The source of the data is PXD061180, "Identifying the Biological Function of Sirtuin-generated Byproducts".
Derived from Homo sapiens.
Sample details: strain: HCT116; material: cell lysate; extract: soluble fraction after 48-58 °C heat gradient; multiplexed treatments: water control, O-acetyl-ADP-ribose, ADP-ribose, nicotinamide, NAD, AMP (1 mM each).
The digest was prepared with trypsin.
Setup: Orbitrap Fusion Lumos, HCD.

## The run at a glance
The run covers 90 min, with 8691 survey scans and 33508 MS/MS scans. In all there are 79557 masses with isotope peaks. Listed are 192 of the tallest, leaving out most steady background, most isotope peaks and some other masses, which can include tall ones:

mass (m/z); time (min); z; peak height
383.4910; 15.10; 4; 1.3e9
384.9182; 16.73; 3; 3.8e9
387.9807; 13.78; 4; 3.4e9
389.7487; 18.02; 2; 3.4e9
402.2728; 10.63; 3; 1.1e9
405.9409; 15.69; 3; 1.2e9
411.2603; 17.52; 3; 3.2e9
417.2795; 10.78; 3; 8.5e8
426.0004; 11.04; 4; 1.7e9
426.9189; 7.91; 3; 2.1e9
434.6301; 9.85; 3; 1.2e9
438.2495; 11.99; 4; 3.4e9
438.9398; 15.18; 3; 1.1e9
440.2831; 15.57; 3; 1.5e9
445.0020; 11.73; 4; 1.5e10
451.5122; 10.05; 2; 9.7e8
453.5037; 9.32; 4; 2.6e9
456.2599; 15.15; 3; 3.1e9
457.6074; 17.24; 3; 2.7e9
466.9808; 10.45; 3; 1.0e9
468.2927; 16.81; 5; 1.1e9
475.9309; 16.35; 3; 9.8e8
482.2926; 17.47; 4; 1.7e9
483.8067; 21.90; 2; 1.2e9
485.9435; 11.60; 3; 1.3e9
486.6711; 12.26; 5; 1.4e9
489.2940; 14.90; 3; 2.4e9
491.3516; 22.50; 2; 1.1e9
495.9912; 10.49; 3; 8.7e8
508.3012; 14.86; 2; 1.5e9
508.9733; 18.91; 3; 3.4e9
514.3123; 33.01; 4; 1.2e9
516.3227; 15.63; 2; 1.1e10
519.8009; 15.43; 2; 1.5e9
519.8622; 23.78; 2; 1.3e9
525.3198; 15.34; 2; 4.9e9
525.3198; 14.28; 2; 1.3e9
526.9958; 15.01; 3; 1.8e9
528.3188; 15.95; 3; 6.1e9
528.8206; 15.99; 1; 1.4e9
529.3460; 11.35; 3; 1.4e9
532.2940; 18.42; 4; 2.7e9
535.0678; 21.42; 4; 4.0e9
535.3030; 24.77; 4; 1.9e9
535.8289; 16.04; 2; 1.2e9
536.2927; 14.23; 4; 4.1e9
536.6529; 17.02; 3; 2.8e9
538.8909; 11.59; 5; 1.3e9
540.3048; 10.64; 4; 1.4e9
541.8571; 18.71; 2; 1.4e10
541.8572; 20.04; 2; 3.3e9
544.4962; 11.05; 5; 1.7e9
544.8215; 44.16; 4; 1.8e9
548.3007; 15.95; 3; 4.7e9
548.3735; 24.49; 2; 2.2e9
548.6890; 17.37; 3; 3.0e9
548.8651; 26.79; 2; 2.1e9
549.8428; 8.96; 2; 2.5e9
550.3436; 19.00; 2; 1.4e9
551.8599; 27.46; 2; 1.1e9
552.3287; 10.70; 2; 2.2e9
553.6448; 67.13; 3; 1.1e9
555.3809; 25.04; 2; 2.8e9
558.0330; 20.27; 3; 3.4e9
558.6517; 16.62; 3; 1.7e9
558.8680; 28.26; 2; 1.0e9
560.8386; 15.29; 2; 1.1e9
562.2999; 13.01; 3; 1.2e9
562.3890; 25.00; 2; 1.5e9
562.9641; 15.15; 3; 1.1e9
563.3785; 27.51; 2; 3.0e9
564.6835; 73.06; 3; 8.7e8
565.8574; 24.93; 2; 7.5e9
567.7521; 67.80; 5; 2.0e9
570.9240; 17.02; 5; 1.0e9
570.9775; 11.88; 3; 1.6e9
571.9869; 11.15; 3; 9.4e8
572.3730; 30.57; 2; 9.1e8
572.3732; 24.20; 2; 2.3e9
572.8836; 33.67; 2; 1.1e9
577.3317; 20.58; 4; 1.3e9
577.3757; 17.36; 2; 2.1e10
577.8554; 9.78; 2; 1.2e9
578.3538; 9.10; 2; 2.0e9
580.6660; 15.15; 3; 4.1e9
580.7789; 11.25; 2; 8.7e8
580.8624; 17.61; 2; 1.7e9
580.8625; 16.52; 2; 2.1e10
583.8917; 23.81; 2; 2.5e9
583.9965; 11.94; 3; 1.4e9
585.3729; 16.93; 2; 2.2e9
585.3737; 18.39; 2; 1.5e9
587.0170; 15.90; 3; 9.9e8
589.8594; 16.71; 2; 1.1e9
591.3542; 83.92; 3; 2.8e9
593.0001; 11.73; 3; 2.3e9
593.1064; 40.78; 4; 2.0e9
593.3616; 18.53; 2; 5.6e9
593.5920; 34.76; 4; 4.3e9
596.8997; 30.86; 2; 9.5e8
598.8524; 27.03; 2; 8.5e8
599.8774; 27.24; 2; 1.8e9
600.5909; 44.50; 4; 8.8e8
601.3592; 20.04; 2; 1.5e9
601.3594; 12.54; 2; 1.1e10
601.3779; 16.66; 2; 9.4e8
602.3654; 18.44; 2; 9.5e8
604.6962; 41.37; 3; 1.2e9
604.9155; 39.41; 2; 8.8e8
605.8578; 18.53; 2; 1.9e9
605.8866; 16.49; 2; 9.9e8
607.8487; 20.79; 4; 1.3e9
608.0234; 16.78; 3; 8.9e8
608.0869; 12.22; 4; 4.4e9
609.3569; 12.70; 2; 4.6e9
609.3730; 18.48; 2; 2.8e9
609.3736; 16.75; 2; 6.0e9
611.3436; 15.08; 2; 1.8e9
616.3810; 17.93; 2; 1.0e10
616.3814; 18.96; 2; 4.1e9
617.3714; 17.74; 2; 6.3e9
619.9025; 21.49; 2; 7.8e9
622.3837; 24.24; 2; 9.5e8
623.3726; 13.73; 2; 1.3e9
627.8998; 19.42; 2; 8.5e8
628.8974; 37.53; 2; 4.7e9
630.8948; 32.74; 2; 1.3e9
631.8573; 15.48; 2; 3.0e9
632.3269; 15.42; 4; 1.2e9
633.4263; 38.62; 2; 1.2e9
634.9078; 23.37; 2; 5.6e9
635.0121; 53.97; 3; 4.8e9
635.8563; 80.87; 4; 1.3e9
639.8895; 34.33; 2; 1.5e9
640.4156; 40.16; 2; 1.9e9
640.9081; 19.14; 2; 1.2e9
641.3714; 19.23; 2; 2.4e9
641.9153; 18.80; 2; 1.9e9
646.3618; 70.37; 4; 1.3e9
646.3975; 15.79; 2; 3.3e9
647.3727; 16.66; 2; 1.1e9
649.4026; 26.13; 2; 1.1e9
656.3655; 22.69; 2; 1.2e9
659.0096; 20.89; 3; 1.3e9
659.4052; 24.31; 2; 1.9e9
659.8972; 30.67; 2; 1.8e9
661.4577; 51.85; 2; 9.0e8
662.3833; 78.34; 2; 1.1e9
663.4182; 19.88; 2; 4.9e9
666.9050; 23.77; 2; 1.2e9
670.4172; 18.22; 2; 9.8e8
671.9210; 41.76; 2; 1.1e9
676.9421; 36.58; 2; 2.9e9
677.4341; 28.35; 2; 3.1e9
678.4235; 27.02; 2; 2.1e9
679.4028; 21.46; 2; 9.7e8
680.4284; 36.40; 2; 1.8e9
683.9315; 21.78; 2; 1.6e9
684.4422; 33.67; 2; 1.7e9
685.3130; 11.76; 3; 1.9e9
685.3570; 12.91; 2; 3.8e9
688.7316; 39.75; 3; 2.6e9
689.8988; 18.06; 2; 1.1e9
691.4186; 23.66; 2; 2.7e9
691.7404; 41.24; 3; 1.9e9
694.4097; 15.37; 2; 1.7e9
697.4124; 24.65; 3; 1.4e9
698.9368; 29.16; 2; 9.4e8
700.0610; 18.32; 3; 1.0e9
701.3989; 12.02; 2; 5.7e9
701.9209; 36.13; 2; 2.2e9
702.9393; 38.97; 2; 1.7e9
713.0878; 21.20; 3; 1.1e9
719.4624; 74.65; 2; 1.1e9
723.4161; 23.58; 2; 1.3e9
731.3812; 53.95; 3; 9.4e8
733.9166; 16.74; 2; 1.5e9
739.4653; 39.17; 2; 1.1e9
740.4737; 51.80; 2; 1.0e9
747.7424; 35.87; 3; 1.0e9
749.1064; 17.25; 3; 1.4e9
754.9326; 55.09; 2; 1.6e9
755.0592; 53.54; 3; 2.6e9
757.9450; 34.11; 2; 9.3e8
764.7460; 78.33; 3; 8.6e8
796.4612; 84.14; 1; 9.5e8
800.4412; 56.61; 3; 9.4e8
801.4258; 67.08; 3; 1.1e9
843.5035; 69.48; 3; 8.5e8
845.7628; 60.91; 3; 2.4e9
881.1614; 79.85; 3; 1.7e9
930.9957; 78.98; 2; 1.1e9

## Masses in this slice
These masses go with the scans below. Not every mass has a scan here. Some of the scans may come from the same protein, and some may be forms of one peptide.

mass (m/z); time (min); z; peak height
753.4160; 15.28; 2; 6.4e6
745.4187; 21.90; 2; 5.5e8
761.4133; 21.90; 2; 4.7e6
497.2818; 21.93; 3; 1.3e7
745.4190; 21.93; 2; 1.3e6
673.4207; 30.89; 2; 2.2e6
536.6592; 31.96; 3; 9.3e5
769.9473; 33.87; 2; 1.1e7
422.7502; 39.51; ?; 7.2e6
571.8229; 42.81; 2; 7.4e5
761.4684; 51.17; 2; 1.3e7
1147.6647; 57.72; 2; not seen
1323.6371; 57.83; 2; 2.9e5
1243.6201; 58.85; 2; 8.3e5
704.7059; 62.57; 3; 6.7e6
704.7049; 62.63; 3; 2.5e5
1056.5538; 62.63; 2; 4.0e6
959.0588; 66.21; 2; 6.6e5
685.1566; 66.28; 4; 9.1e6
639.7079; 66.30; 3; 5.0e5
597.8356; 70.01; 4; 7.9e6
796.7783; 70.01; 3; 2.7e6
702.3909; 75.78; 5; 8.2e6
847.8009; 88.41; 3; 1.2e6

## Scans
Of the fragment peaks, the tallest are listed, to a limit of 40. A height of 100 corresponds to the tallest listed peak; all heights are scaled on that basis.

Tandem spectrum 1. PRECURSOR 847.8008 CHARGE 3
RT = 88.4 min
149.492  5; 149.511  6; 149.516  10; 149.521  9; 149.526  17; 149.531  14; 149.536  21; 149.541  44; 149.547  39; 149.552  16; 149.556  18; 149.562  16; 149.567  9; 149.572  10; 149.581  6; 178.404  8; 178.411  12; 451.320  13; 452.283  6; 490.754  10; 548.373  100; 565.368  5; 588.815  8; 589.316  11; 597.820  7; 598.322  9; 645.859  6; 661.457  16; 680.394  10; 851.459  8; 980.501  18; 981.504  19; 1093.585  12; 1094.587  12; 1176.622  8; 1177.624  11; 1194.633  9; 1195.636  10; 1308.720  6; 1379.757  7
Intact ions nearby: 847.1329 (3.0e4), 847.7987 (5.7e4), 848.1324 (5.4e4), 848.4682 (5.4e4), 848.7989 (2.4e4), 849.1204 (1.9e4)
Leading candidate: (tmtpro)-FLDGNELTLADC(cam)NLLPK(tmtpro)
Reliability: 99%
From: Chloride intracellular channel protein 1 (CLIC1, O00299)
Marked peaks: 451.320 (y1); 548.373 (y2); 661.457 (y3); 452.283 (b1); 565.368 (b2); 680.394 (b3); 851.459 (b5); 980.501 (b6); 1093.585 (b7); 1194.633 (b8); 1176.622 (b8-H2O); 981.504 (b6 M+1); 1094.587 (b7 M+1); 1177.624 (b8-H2O M+1); 1195.636 (b8 M+1)

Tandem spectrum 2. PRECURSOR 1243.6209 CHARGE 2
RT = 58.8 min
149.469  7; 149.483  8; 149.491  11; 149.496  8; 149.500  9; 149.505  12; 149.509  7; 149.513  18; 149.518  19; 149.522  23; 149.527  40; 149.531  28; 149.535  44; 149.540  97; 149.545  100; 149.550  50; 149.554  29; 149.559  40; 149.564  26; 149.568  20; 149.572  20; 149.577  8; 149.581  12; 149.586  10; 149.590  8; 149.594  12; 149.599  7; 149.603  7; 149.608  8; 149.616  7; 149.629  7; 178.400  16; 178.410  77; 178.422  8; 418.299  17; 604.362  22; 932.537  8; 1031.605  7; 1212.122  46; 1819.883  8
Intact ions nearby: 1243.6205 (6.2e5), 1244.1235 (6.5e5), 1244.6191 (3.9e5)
Leading candidate: (tmtpro)-IADISQVYTQNAEM(ox)RPLGC(cam)
Reliability: 55%
From: Proteasome subunit alpha type-6 (PSMA6, P60900), if the peptide is right
Marked peaks: 418.299 (b1); 604.362 (b3); 932.537 (b6); 1031.605 (b7)

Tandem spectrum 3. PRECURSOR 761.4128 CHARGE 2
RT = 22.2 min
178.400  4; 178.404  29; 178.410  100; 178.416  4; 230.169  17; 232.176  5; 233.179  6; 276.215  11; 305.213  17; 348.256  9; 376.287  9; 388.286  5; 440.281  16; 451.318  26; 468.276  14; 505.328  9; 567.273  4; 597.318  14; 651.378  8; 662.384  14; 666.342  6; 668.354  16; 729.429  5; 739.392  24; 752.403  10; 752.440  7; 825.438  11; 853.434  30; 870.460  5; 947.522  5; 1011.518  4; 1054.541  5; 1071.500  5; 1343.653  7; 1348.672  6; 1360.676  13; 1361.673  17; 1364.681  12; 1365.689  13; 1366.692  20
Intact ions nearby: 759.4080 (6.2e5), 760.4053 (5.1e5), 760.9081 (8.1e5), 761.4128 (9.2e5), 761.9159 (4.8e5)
Leading candidate: (tmtpro)-YEAANW(diox)K(tmtpro)
Reliability: 90%
From: Proteasome subunit alpha type-6 (PSMA6, P60900)
Marked peaks: 451.318 (y1); 1054.541 (y6); 468.276 (b1); 597.318 (b2); 668.354 (b3); 739.392 (b4); 853.434 (b5); 1071.500 (b6); 651.378 (y2-H2O); 440.281 (a1); 825.438 (a5); 752.403 (precursor-H2O^2); 305.213 (tag ion)

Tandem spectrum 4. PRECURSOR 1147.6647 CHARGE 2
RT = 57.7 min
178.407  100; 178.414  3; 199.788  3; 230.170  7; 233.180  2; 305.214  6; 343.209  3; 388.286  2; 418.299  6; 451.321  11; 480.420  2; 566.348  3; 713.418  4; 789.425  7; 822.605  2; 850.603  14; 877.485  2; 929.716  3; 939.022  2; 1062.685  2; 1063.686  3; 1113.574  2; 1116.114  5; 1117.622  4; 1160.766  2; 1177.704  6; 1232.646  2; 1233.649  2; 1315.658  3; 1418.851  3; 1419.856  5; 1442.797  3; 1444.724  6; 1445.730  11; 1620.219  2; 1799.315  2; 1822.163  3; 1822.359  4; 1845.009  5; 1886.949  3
Leading candidate: (tmtpro)-LK(tmtpro)PDDIQYFDK(tmtpro)
Reliability: 99%
From: Splicing factor 3B subunit 1 (SF3B1, O75533)
Marked peaks: 451.321 (y1); 566.348 (y2); 713.418 (y3); 1117.622 (y6); 1232.646 (y7); 1444.724 (y9); 939.022 (y10^2); 418.299 (b1); 850.603 (b2); 1062.685 (b4); 1177.704 (b5); 1418.851 (b7); 822.605 (a2); 305.214 (tag ion); 1063.686 (b4 M+1); 1233.649 (y7 M+1); 1419.856 (b7 M+1); 1445.730 (y9 M+1)

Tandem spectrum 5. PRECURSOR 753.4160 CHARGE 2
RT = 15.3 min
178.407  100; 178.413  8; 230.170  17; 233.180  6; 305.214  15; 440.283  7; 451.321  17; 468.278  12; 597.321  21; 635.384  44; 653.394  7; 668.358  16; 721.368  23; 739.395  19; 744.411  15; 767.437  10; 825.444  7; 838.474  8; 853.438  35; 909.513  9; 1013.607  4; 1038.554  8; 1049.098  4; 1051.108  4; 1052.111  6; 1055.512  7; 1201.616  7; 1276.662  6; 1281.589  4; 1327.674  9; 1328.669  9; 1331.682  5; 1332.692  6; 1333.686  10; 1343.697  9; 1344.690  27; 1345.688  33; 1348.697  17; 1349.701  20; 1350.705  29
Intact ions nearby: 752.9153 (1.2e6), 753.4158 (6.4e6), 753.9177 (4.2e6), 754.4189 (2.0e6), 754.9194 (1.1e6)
Against scan 3, this peptide measures about 15.99 Da lighter. The peaks in common include that scan's b1, b2, b3, b4, b5 and y1. Moved by the same mass: that scan's b6 to 1055.512, y6 to 1038.554.
Leading candidate: (tmtpro)-YEAANW(ox)K(tmtpro)
Reliability: 90%
From: Proteasome subunit alpha type-6 (PSMA6, P60900)
Marked peaks: 451.321 (y1); 653.394 (y2); 767.437 (y3); 838.474 (y4); 909.513 (y5); 1038.554 (y6); 468.278 (b1); 597.321 (b2); 668.358 (b3); 739.395 (b4); 853.438 (b5); 1055.512 (b6); 635.384 (y2-H2O); 440.283 (a1); 825.444 (a5); 744.411 (precursor-H2O^2); 305.214 (tag ion)

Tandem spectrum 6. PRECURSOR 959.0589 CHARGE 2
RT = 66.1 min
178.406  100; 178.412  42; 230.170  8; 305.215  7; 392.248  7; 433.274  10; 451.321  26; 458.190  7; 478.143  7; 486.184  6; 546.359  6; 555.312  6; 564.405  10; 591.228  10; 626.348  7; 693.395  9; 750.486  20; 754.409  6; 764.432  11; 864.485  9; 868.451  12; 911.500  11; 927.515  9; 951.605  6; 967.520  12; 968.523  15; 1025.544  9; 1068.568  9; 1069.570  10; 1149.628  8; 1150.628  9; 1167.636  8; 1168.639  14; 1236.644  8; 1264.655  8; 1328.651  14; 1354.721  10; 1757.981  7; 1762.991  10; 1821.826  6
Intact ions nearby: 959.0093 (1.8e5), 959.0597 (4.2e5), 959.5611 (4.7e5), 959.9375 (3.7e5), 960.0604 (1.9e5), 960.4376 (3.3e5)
Leading candidate: (tmtpro)-SYAQNVTVWIK(tmtpro)
Reliability: 99%
From: Integrator complex subunit 14 (INTS14, Q96SY0)
Marked peaks: 451.321 (y1); 564.405 (y2); 750.486 (y3); 392.248 (b1); 555.312 (b2); 626.348 (b3); 754.409 (b4); 868.451 (b5); 967.520 (b6); 1068.568 (b7); 1167.636 (b8); 1149.628 (b8-H2O); 305.215 (tag ion); 1069.570 (b7 M+1); 1150.628 (b8-H2O M+1)

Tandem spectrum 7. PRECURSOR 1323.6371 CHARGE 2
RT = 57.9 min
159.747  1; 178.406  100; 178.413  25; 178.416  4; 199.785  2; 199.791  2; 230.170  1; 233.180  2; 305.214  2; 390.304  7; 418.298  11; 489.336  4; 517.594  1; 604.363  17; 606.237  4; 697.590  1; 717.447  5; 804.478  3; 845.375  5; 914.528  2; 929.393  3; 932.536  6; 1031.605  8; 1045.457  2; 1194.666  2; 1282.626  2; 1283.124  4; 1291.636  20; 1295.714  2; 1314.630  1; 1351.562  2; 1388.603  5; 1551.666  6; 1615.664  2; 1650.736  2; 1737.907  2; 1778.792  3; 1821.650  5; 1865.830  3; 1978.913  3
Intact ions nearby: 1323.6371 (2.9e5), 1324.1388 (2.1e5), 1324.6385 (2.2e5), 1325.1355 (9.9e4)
Leading candidate: (tmtpro)-IADISQVYTQNAEM(ox)RPLGC(cam)C(cam)
Reliability: 99%
From: Proteasome subunit alpha type-6 (PSMA6, P60900)
Marked peaks: 606.237 (y5); 1351.562 (y11); 1615.664 (y13); 418.298 (b1); 489.336 (b2); 604.363 (b3); 717.447 (b4); 804.478 (b5); 932.536 (b6); 1031.605 (b7); 1194.666 (b8); 1295.714 (b9); 1737.907 (b13); 845.375 (y7-CH4SO); 1045.457 (y9-CH4SO); 1388.603 (y12-CH4SO); 1551.666 (y13-CH4SO); 1650.736 (y14-CH4SO); 1778.792 (y15-CH4SO); 1865.830 (y16-CH4SO); 1978.913 (y17-CH4SO); 914.528 (b6-H2O); 390.304 (a1); 1291.636 (precursor-CH4SO^2); 1314.630 (precursor-H2O^2); 305.214 (tag ion)

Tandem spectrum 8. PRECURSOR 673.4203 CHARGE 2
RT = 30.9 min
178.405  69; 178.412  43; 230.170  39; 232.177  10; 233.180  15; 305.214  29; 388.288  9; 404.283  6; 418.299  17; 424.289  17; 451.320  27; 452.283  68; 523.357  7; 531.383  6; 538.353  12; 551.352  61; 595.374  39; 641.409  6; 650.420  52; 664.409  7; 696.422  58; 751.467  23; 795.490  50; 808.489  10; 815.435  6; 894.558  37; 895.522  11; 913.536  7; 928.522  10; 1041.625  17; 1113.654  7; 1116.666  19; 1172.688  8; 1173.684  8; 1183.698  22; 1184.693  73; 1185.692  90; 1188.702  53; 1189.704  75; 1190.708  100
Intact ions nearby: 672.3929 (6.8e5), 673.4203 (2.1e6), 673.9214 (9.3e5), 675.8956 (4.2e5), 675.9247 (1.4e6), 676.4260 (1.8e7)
Leading candidate: (tmtpro)-FVVTGSK(tmtpro)
Reliability: 99%
From: p21-activated protein kinase-interacting protein 1 (PAK1IP1, Q9NWT1)
Marked peaks: 451.320 (y1); 538.353 (y2); 595.374 (y3); 696.422 (y4); 795.490 (y5); 894.558 (y6); 452.283 (b1); 551.352 (b2); 650.420 (b3); 751.467 (b4); 808.489 (b5); 895.522 (b6); 424.289 (a1); 523.357 (a2); 664.409 (precursor-H2O^2); 305.214 (tag ion)

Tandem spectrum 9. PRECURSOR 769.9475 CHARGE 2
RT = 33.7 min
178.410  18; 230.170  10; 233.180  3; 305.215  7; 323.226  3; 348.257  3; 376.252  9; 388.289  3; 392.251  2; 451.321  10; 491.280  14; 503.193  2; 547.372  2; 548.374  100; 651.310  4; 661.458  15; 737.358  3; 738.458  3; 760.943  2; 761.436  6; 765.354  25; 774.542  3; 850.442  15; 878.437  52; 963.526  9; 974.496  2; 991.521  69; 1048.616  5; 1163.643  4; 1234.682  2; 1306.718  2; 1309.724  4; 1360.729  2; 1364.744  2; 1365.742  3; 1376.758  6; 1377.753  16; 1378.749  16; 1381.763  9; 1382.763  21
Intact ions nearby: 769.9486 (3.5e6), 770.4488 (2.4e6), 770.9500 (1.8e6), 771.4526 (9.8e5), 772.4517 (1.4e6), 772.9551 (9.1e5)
Against scan 1, the neutral mass is about 1002.50 Da lighter. Recurring here: scan 1's y1, y2 and y3.
Leading candidate: (tmtpro)-ADC(cam)NLLPK(tmtpro)
Reliability: 99%
From: Chloride intracellular channel protein 1 (CLIC1, O00299) (or a close relative)
Marked peaks: 451.321 (y1); 548.374 (y2); 661.458 (y3); 774.542 (y4); 1048.616 (y6); 1163.643 (y7); 376.252 (b1); 491.280 (b2); 651.310 (b3); 765.354 (b4); 878.437 (b5); 991.521 (b6); 974.496 (b6-NH3); 348.257 (a1); 737.358 (a4); 850.442 (a5); 963.526 (a6); 760.943 (precursor-H2O^2); 761.436 (precursor-NH3^2); 503.193 (internal DC(cam)NL); 305.215 (tag ion)

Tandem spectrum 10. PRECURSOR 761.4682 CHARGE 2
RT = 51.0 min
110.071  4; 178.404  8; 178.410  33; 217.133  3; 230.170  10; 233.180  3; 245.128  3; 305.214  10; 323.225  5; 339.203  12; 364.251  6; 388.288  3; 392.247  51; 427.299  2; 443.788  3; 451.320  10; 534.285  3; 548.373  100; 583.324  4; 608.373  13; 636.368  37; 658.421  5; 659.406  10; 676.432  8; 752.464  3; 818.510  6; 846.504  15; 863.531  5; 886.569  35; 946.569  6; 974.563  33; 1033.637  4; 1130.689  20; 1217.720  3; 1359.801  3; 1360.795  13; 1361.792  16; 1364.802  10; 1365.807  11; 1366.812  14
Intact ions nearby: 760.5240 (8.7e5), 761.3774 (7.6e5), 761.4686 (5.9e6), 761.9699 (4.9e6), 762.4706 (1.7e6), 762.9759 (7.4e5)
Leading candidate: (tmtpro)-SPFPLQPK(tmtpro)
Reliability: 99%
From: Integrator complex subunit 14 (INTS14, Q96SY0)
Marked peaks: 451.320 (y1); 548.373 (y2); 676.432 (y3); 886.569 (y5); 443.788 (y5^2); 1033.637 (y6); 1130.689 (y7); 392.247 (b1); 636.368 (b3); 846.504 (b5); 974.563 (b6); 658.421 (y3-H2O); 659.406 (y3-NH3); 364.251 (a1); 608.373 (a3); 818.510 (a5); 946.569 (a6); 752.464 (precursor-H2O^2); 217.133 (internal PF-CO); 245.128 (internal PF); 339.203 (internal PLQ); 583.324 (internal PFPLQ); 305.214 (tag ion)

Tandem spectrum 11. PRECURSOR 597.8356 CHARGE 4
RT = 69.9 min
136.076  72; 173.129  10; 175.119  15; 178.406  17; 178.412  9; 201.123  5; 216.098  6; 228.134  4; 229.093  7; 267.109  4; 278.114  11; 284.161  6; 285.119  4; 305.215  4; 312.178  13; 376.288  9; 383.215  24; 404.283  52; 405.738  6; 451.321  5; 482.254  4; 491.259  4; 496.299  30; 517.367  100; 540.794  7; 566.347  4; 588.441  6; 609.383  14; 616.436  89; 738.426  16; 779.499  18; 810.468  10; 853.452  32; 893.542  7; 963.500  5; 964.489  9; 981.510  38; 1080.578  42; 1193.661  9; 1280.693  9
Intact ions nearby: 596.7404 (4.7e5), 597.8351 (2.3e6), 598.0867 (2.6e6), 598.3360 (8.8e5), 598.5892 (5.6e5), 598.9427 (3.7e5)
Leading candidate: (tmtpro)-VLVYNNTSIVQDEILAHR
Reliability: 99%
From: DNA-directed RNA polymerases I and III subunit RPAC1 (POLR1C, O15160)
Marked peaks: 175.119 (y1); 312.178 (y2); 383.215 (y3); 496.299 (y4); 609.383 (y5); 738.426 (y6); 853.452 (y7); 981.510 (y8); 491.259 (y8^2); 1080.578 (y9); 540.794 (y9^2); 1193.661 (y10); 1280.693 (y11); 404.283 (b1); 517.367 (b2); 616.436 (b3); 779.499 (b4); 893.542 (b5); 963.500 (y8-H2O); 964.489 (y8-NH3); 482.254 (y8-H2O^2); 376.288 (a1); 588.441 (a3); 173.129 (internal SI-CO); 201.123 (internal SI); 216.098 (internal NT); 228.134 (internal VQ); 229.093 (internal NN); 278.114 (internal YN); 136.076 (imm Y); 305.215 (tag ion)

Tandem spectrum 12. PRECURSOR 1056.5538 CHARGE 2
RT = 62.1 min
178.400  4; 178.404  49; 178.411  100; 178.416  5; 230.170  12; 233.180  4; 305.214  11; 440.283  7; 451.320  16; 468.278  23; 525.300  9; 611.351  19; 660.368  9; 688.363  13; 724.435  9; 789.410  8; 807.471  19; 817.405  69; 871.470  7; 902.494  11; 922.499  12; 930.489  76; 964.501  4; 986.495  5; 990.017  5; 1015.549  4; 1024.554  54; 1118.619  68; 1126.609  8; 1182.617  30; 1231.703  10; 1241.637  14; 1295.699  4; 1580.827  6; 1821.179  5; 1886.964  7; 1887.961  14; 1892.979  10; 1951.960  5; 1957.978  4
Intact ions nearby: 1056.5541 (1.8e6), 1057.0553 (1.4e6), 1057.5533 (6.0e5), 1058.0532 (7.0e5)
Leading candidate: (tmtpro)-YGYEIPVDM(ox)LC(cam)K(tmtpro)
Reliability: 99%
From: Proteasome subunit alpha type-6 (PSMA6, P60900)
Marked peaks: 451.320 (y1); 611.351 (y2); 724.435 (y3); 871.470 (y4); 986.495 (y5); 1182.617 (y7); 1295.699 (y8); 468.278 (b1); 525.300 (b2); 688.363 (b3); 817.405 (b4); 930.489 (b5); 1126.609 (b7); 1241.637 (b8); 807.471 (y4-CH4SO); 922.499 (y5-CH4SO); 1118.619 (y7-CH4SO); 1231.703 (y8-CH4SO); 1580.827 (y11-CH4SO); 440.283 (a1); 660.368 (a3); 789.410 (a4); 902.494 (a5); 1024.554 (precursor-CH4SO^2); 305.214 (tag ion)

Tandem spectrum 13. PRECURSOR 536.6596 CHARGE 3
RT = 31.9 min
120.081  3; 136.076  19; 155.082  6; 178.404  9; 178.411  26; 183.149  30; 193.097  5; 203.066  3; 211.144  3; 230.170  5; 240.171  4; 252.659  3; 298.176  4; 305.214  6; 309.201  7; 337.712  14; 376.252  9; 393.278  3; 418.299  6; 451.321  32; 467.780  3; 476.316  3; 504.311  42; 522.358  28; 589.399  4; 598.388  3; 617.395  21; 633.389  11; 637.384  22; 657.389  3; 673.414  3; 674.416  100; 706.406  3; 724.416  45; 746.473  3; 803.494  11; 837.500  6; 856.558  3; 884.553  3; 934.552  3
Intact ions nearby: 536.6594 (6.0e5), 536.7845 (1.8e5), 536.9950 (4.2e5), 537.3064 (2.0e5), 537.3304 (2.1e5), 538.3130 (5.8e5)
Leading candidate: (tmtpro)-AQLGPISDAK(tmtpro)
Reliability: 99%
From: Integrator complex subunit 14 (INTS14, Q96SY0)
Marked peaks: 451.321 (y1); 522.358 (y2); 637.384 (y3); 724.416 (y4); 837.500 (y5); 934.552 (y6); 467.780 (y6^2); 376.252 (b1); 504.311 (b2); 617.395 (b3); 674.416 (b4); 884.553 (b6); 706.406 (y4-H2O); 657.389 (b4-NH3); 476.316 (a2); 589.399 (a3); 856.558 (a6); 155.082 (internal GP); 183.149 (internal PI-CO); 203.066 (internal SD); 211.144 (internal PI); 298.176 (internal PIS); 305.214 (tag ion)

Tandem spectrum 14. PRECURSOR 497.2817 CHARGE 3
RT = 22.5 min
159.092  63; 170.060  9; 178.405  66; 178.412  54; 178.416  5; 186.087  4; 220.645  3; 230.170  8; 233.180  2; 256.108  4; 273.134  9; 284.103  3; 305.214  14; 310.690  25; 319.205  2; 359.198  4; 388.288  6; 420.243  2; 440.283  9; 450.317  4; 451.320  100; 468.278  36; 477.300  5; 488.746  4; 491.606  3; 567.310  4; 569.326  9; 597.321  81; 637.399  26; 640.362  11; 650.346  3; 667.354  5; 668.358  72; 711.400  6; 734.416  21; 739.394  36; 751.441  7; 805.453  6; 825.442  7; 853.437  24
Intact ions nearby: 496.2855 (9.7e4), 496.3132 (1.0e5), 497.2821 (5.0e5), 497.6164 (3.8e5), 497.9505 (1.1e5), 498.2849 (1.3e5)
Compared with scan 5, the neutral mass is about 15.99 Da lighter. Recurring here: that scan's b1, b2, b3, b4, b5 and y1. Moved by the same mass: scan 5's y2 to 637.399, y3 to 751.441.
Leading candidate: (tmtpro)-YEAANWK(tmtpro)
Reliability: 99%
From: Proteasome subunit alpha type-6 (PSMA6, P60900)
Marked peaks: 451.320 (y1); 637.399 (y2); 319.205 (y2^2); 751.441 (y3); 468.278 (b1); 597.321 (b2); 668.358 (b3); 739.394 (b4); 853.437 (b5); 310.690 (y2-NH3^2); 734.416 (y3-NH3); 805.453 (y4-NH3); 650.346 (b3-H2O); 440.283 (a1); 569.326 (a2); 640.362 (a3); 711.400 (a4); 825.442 (a5); 491.606 (precursor-NH3^3); 186.087 (internal AN); 159.092 (imm W); 305.214 (tag ion)

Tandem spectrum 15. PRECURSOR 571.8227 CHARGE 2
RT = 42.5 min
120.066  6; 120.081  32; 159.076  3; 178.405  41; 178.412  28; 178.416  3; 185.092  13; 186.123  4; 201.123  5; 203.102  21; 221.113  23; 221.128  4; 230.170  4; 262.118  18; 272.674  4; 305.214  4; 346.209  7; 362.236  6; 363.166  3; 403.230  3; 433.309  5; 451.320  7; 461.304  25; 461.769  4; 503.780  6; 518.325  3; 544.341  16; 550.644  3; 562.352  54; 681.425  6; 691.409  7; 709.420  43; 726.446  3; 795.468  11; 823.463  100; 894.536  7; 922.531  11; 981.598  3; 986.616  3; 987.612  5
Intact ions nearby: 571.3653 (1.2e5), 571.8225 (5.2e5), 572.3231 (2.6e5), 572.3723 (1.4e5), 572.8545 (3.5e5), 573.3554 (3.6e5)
Leading candidate: (tmtpro)-GVTFNVTT
Reliability: 99%
From: Chloride intracellular channel protein 1 (CLIC1, O00299)
Marked peaks: 120.066 (y1); 221.113 (y2); 362.236 (b1); 461.304 (b2); 562.352 (b3); 709.420 (b4); 823.463 (b5); 922.531 (b6); 203.102 (y2-H2O); 544.341 (b3-H2O); 691.409 (b4-H2O); 433.309 (a2); 681.425 (a4); 795.468 (a5); 894.536 (a6); 201.123 (internal VT); 262.118 (internal FN); 363.166 (internal TFN); 120.081 (imm F); 305.214 (tag ion)

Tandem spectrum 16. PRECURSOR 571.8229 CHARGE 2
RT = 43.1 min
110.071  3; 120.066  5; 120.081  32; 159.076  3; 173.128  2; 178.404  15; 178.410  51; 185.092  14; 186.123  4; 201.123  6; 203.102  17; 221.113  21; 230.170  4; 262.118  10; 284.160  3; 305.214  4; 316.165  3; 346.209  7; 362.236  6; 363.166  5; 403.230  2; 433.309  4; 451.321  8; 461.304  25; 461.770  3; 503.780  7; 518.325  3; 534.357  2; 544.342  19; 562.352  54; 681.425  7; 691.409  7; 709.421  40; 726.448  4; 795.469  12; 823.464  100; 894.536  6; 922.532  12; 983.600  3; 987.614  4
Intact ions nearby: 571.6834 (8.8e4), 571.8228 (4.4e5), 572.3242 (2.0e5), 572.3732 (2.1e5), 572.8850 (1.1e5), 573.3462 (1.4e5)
Same precursor as scan 15. Shared peaks include scan 15's b1, b2, b3, b4, b5, b6, y1 and y2.
Leading candidate: (tmtpro)-GVTFNVTT
Reliability: 99%
From: Chloride intracellular channel protein 1 (CLIC1, O00299)
Marked peaks: 120.066 (y1); 221.113 (y2); 362.236 (b1); 461.304 (b2); 562.352 (b3); 709.421 (b4); 823.464 (b5); 922.532 (b6); 203.102 (y2-H2O); 544.342 (b3-H2O); 691.409 (b4-H2O); 433.309 (a2); 534.357 (a3); 681.425 (a4); 795.469 (a5); 894.536 (a6); 173.128 (internal VT-CO); 201.123 (internal VT); 262.118 (internal FN); 363.166 (internal TFN); 120.081 (imm F); 305.214 (tag ion)

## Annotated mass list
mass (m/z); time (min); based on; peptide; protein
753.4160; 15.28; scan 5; (tmtpro)-YEAANW(ox)K(tmtpro); PSMA6
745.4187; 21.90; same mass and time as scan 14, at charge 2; (tmtpro)-YEAANWK(tmtpro); PSMA6
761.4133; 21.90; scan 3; (tmtpro)-YEAANW(diox)K(tmtpro); PSMA6
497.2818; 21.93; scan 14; (tmtpro)-YEAANWK(tmtpro); PSMA6
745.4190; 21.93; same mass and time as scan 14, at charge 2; (tmtpro)-YEAANWK(tmtpro); PSMA6
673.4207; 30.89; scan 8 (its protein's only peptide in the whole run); (tmtpro)-FVVTGSK(tmtpro); PAK1IP1 (rests on one peptide)
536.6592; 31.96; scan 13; (tmtpro)-AQLGPISDAK(tmtpro); INTS14
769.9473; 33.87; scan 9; (tmtpro)-ADC(cam)NLLPK(tmtpro); CLIC1 (or a close relative)
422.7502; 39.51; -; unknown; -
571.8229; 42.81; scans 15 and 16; (tmtpro)-GVTFNVTT; CLIC1
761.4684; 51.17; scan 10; (tmtpro)-SPFPLQPK(tmtpro); INTS14
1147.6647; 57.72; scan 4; (tmtpro)-LK(tmtpro)PDDIQYFDK(tmtpro); SF3B1
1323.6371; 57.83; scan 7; (tmtpro)-IADISQVYTQNAEM(ox)RPLGC(cam)C(cam); PSMA6
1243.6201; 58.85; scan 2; (tmtpro)-IADISQVYTQNAEM(ox)RPLGC(cam) (uncertain); PSMA6, if the peptide is right
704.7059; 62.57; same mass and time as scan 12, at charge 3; (tmtpro)-YGYEIPVDM(ox)LC(cam)K(tmtpro); PSMA6
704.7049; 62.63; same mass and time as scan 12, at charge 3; (tmtpro)-YGYEIPVDM(ox)LC(cam)K(tmtpro); PSMA6
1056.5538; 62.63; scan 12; (tmtpro)-YGYEIPVDM(ox)LC(cam)K(tmtpro); PSMA6
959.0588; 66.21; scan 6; (tmtpro)-SYAQNVTVWIK(tmtpro); INTS14
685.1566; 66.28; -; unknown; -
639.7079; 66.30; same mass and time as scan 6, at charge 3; (tmtpro)-SYAQNVTVWIK(tmtpro); INTS14
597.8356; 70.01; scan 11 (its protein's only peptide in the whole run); (tmtpro)-VLVYNNTSIVQDEILAHR; POLR1C (rests on one peptide)
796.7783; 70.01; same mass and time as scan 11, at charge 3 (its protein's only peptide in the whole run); (tmtpro)-VLVYNNTSIVQDEILAHR; POLR1C (rests on one peptide)
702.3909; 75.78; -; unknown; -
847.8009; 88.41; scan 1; (tmtpro)-FLDGNELTLADC(cam)NLLPK(tmtpro); CLIC1

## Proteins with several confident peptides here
- Scans 1, 9, 15 and 16: 3 peptides of Chloride intracellular channel protein 1 (CLIC1, O00299). These scans cover residues 38-45 and 167-183 of its 241 residues. 1 of the peptides could also come from a close relative.
- Scans 3, 5, 7, 12 and 14: 3 peptides of Proteasome subunit alpha type-6 (PSMA6, P60900). These scans cover residues 96-102, 105-116 and 118-137 of its 246 residues. Scan 2 may belong here too.
- Scans 6, 10 and 13: 3 peptides of Integrator complex subunit 14 (INTS14, Q96SY0). These scans cover residues 367-376, 387-394 and 398-408 of its 518 residues.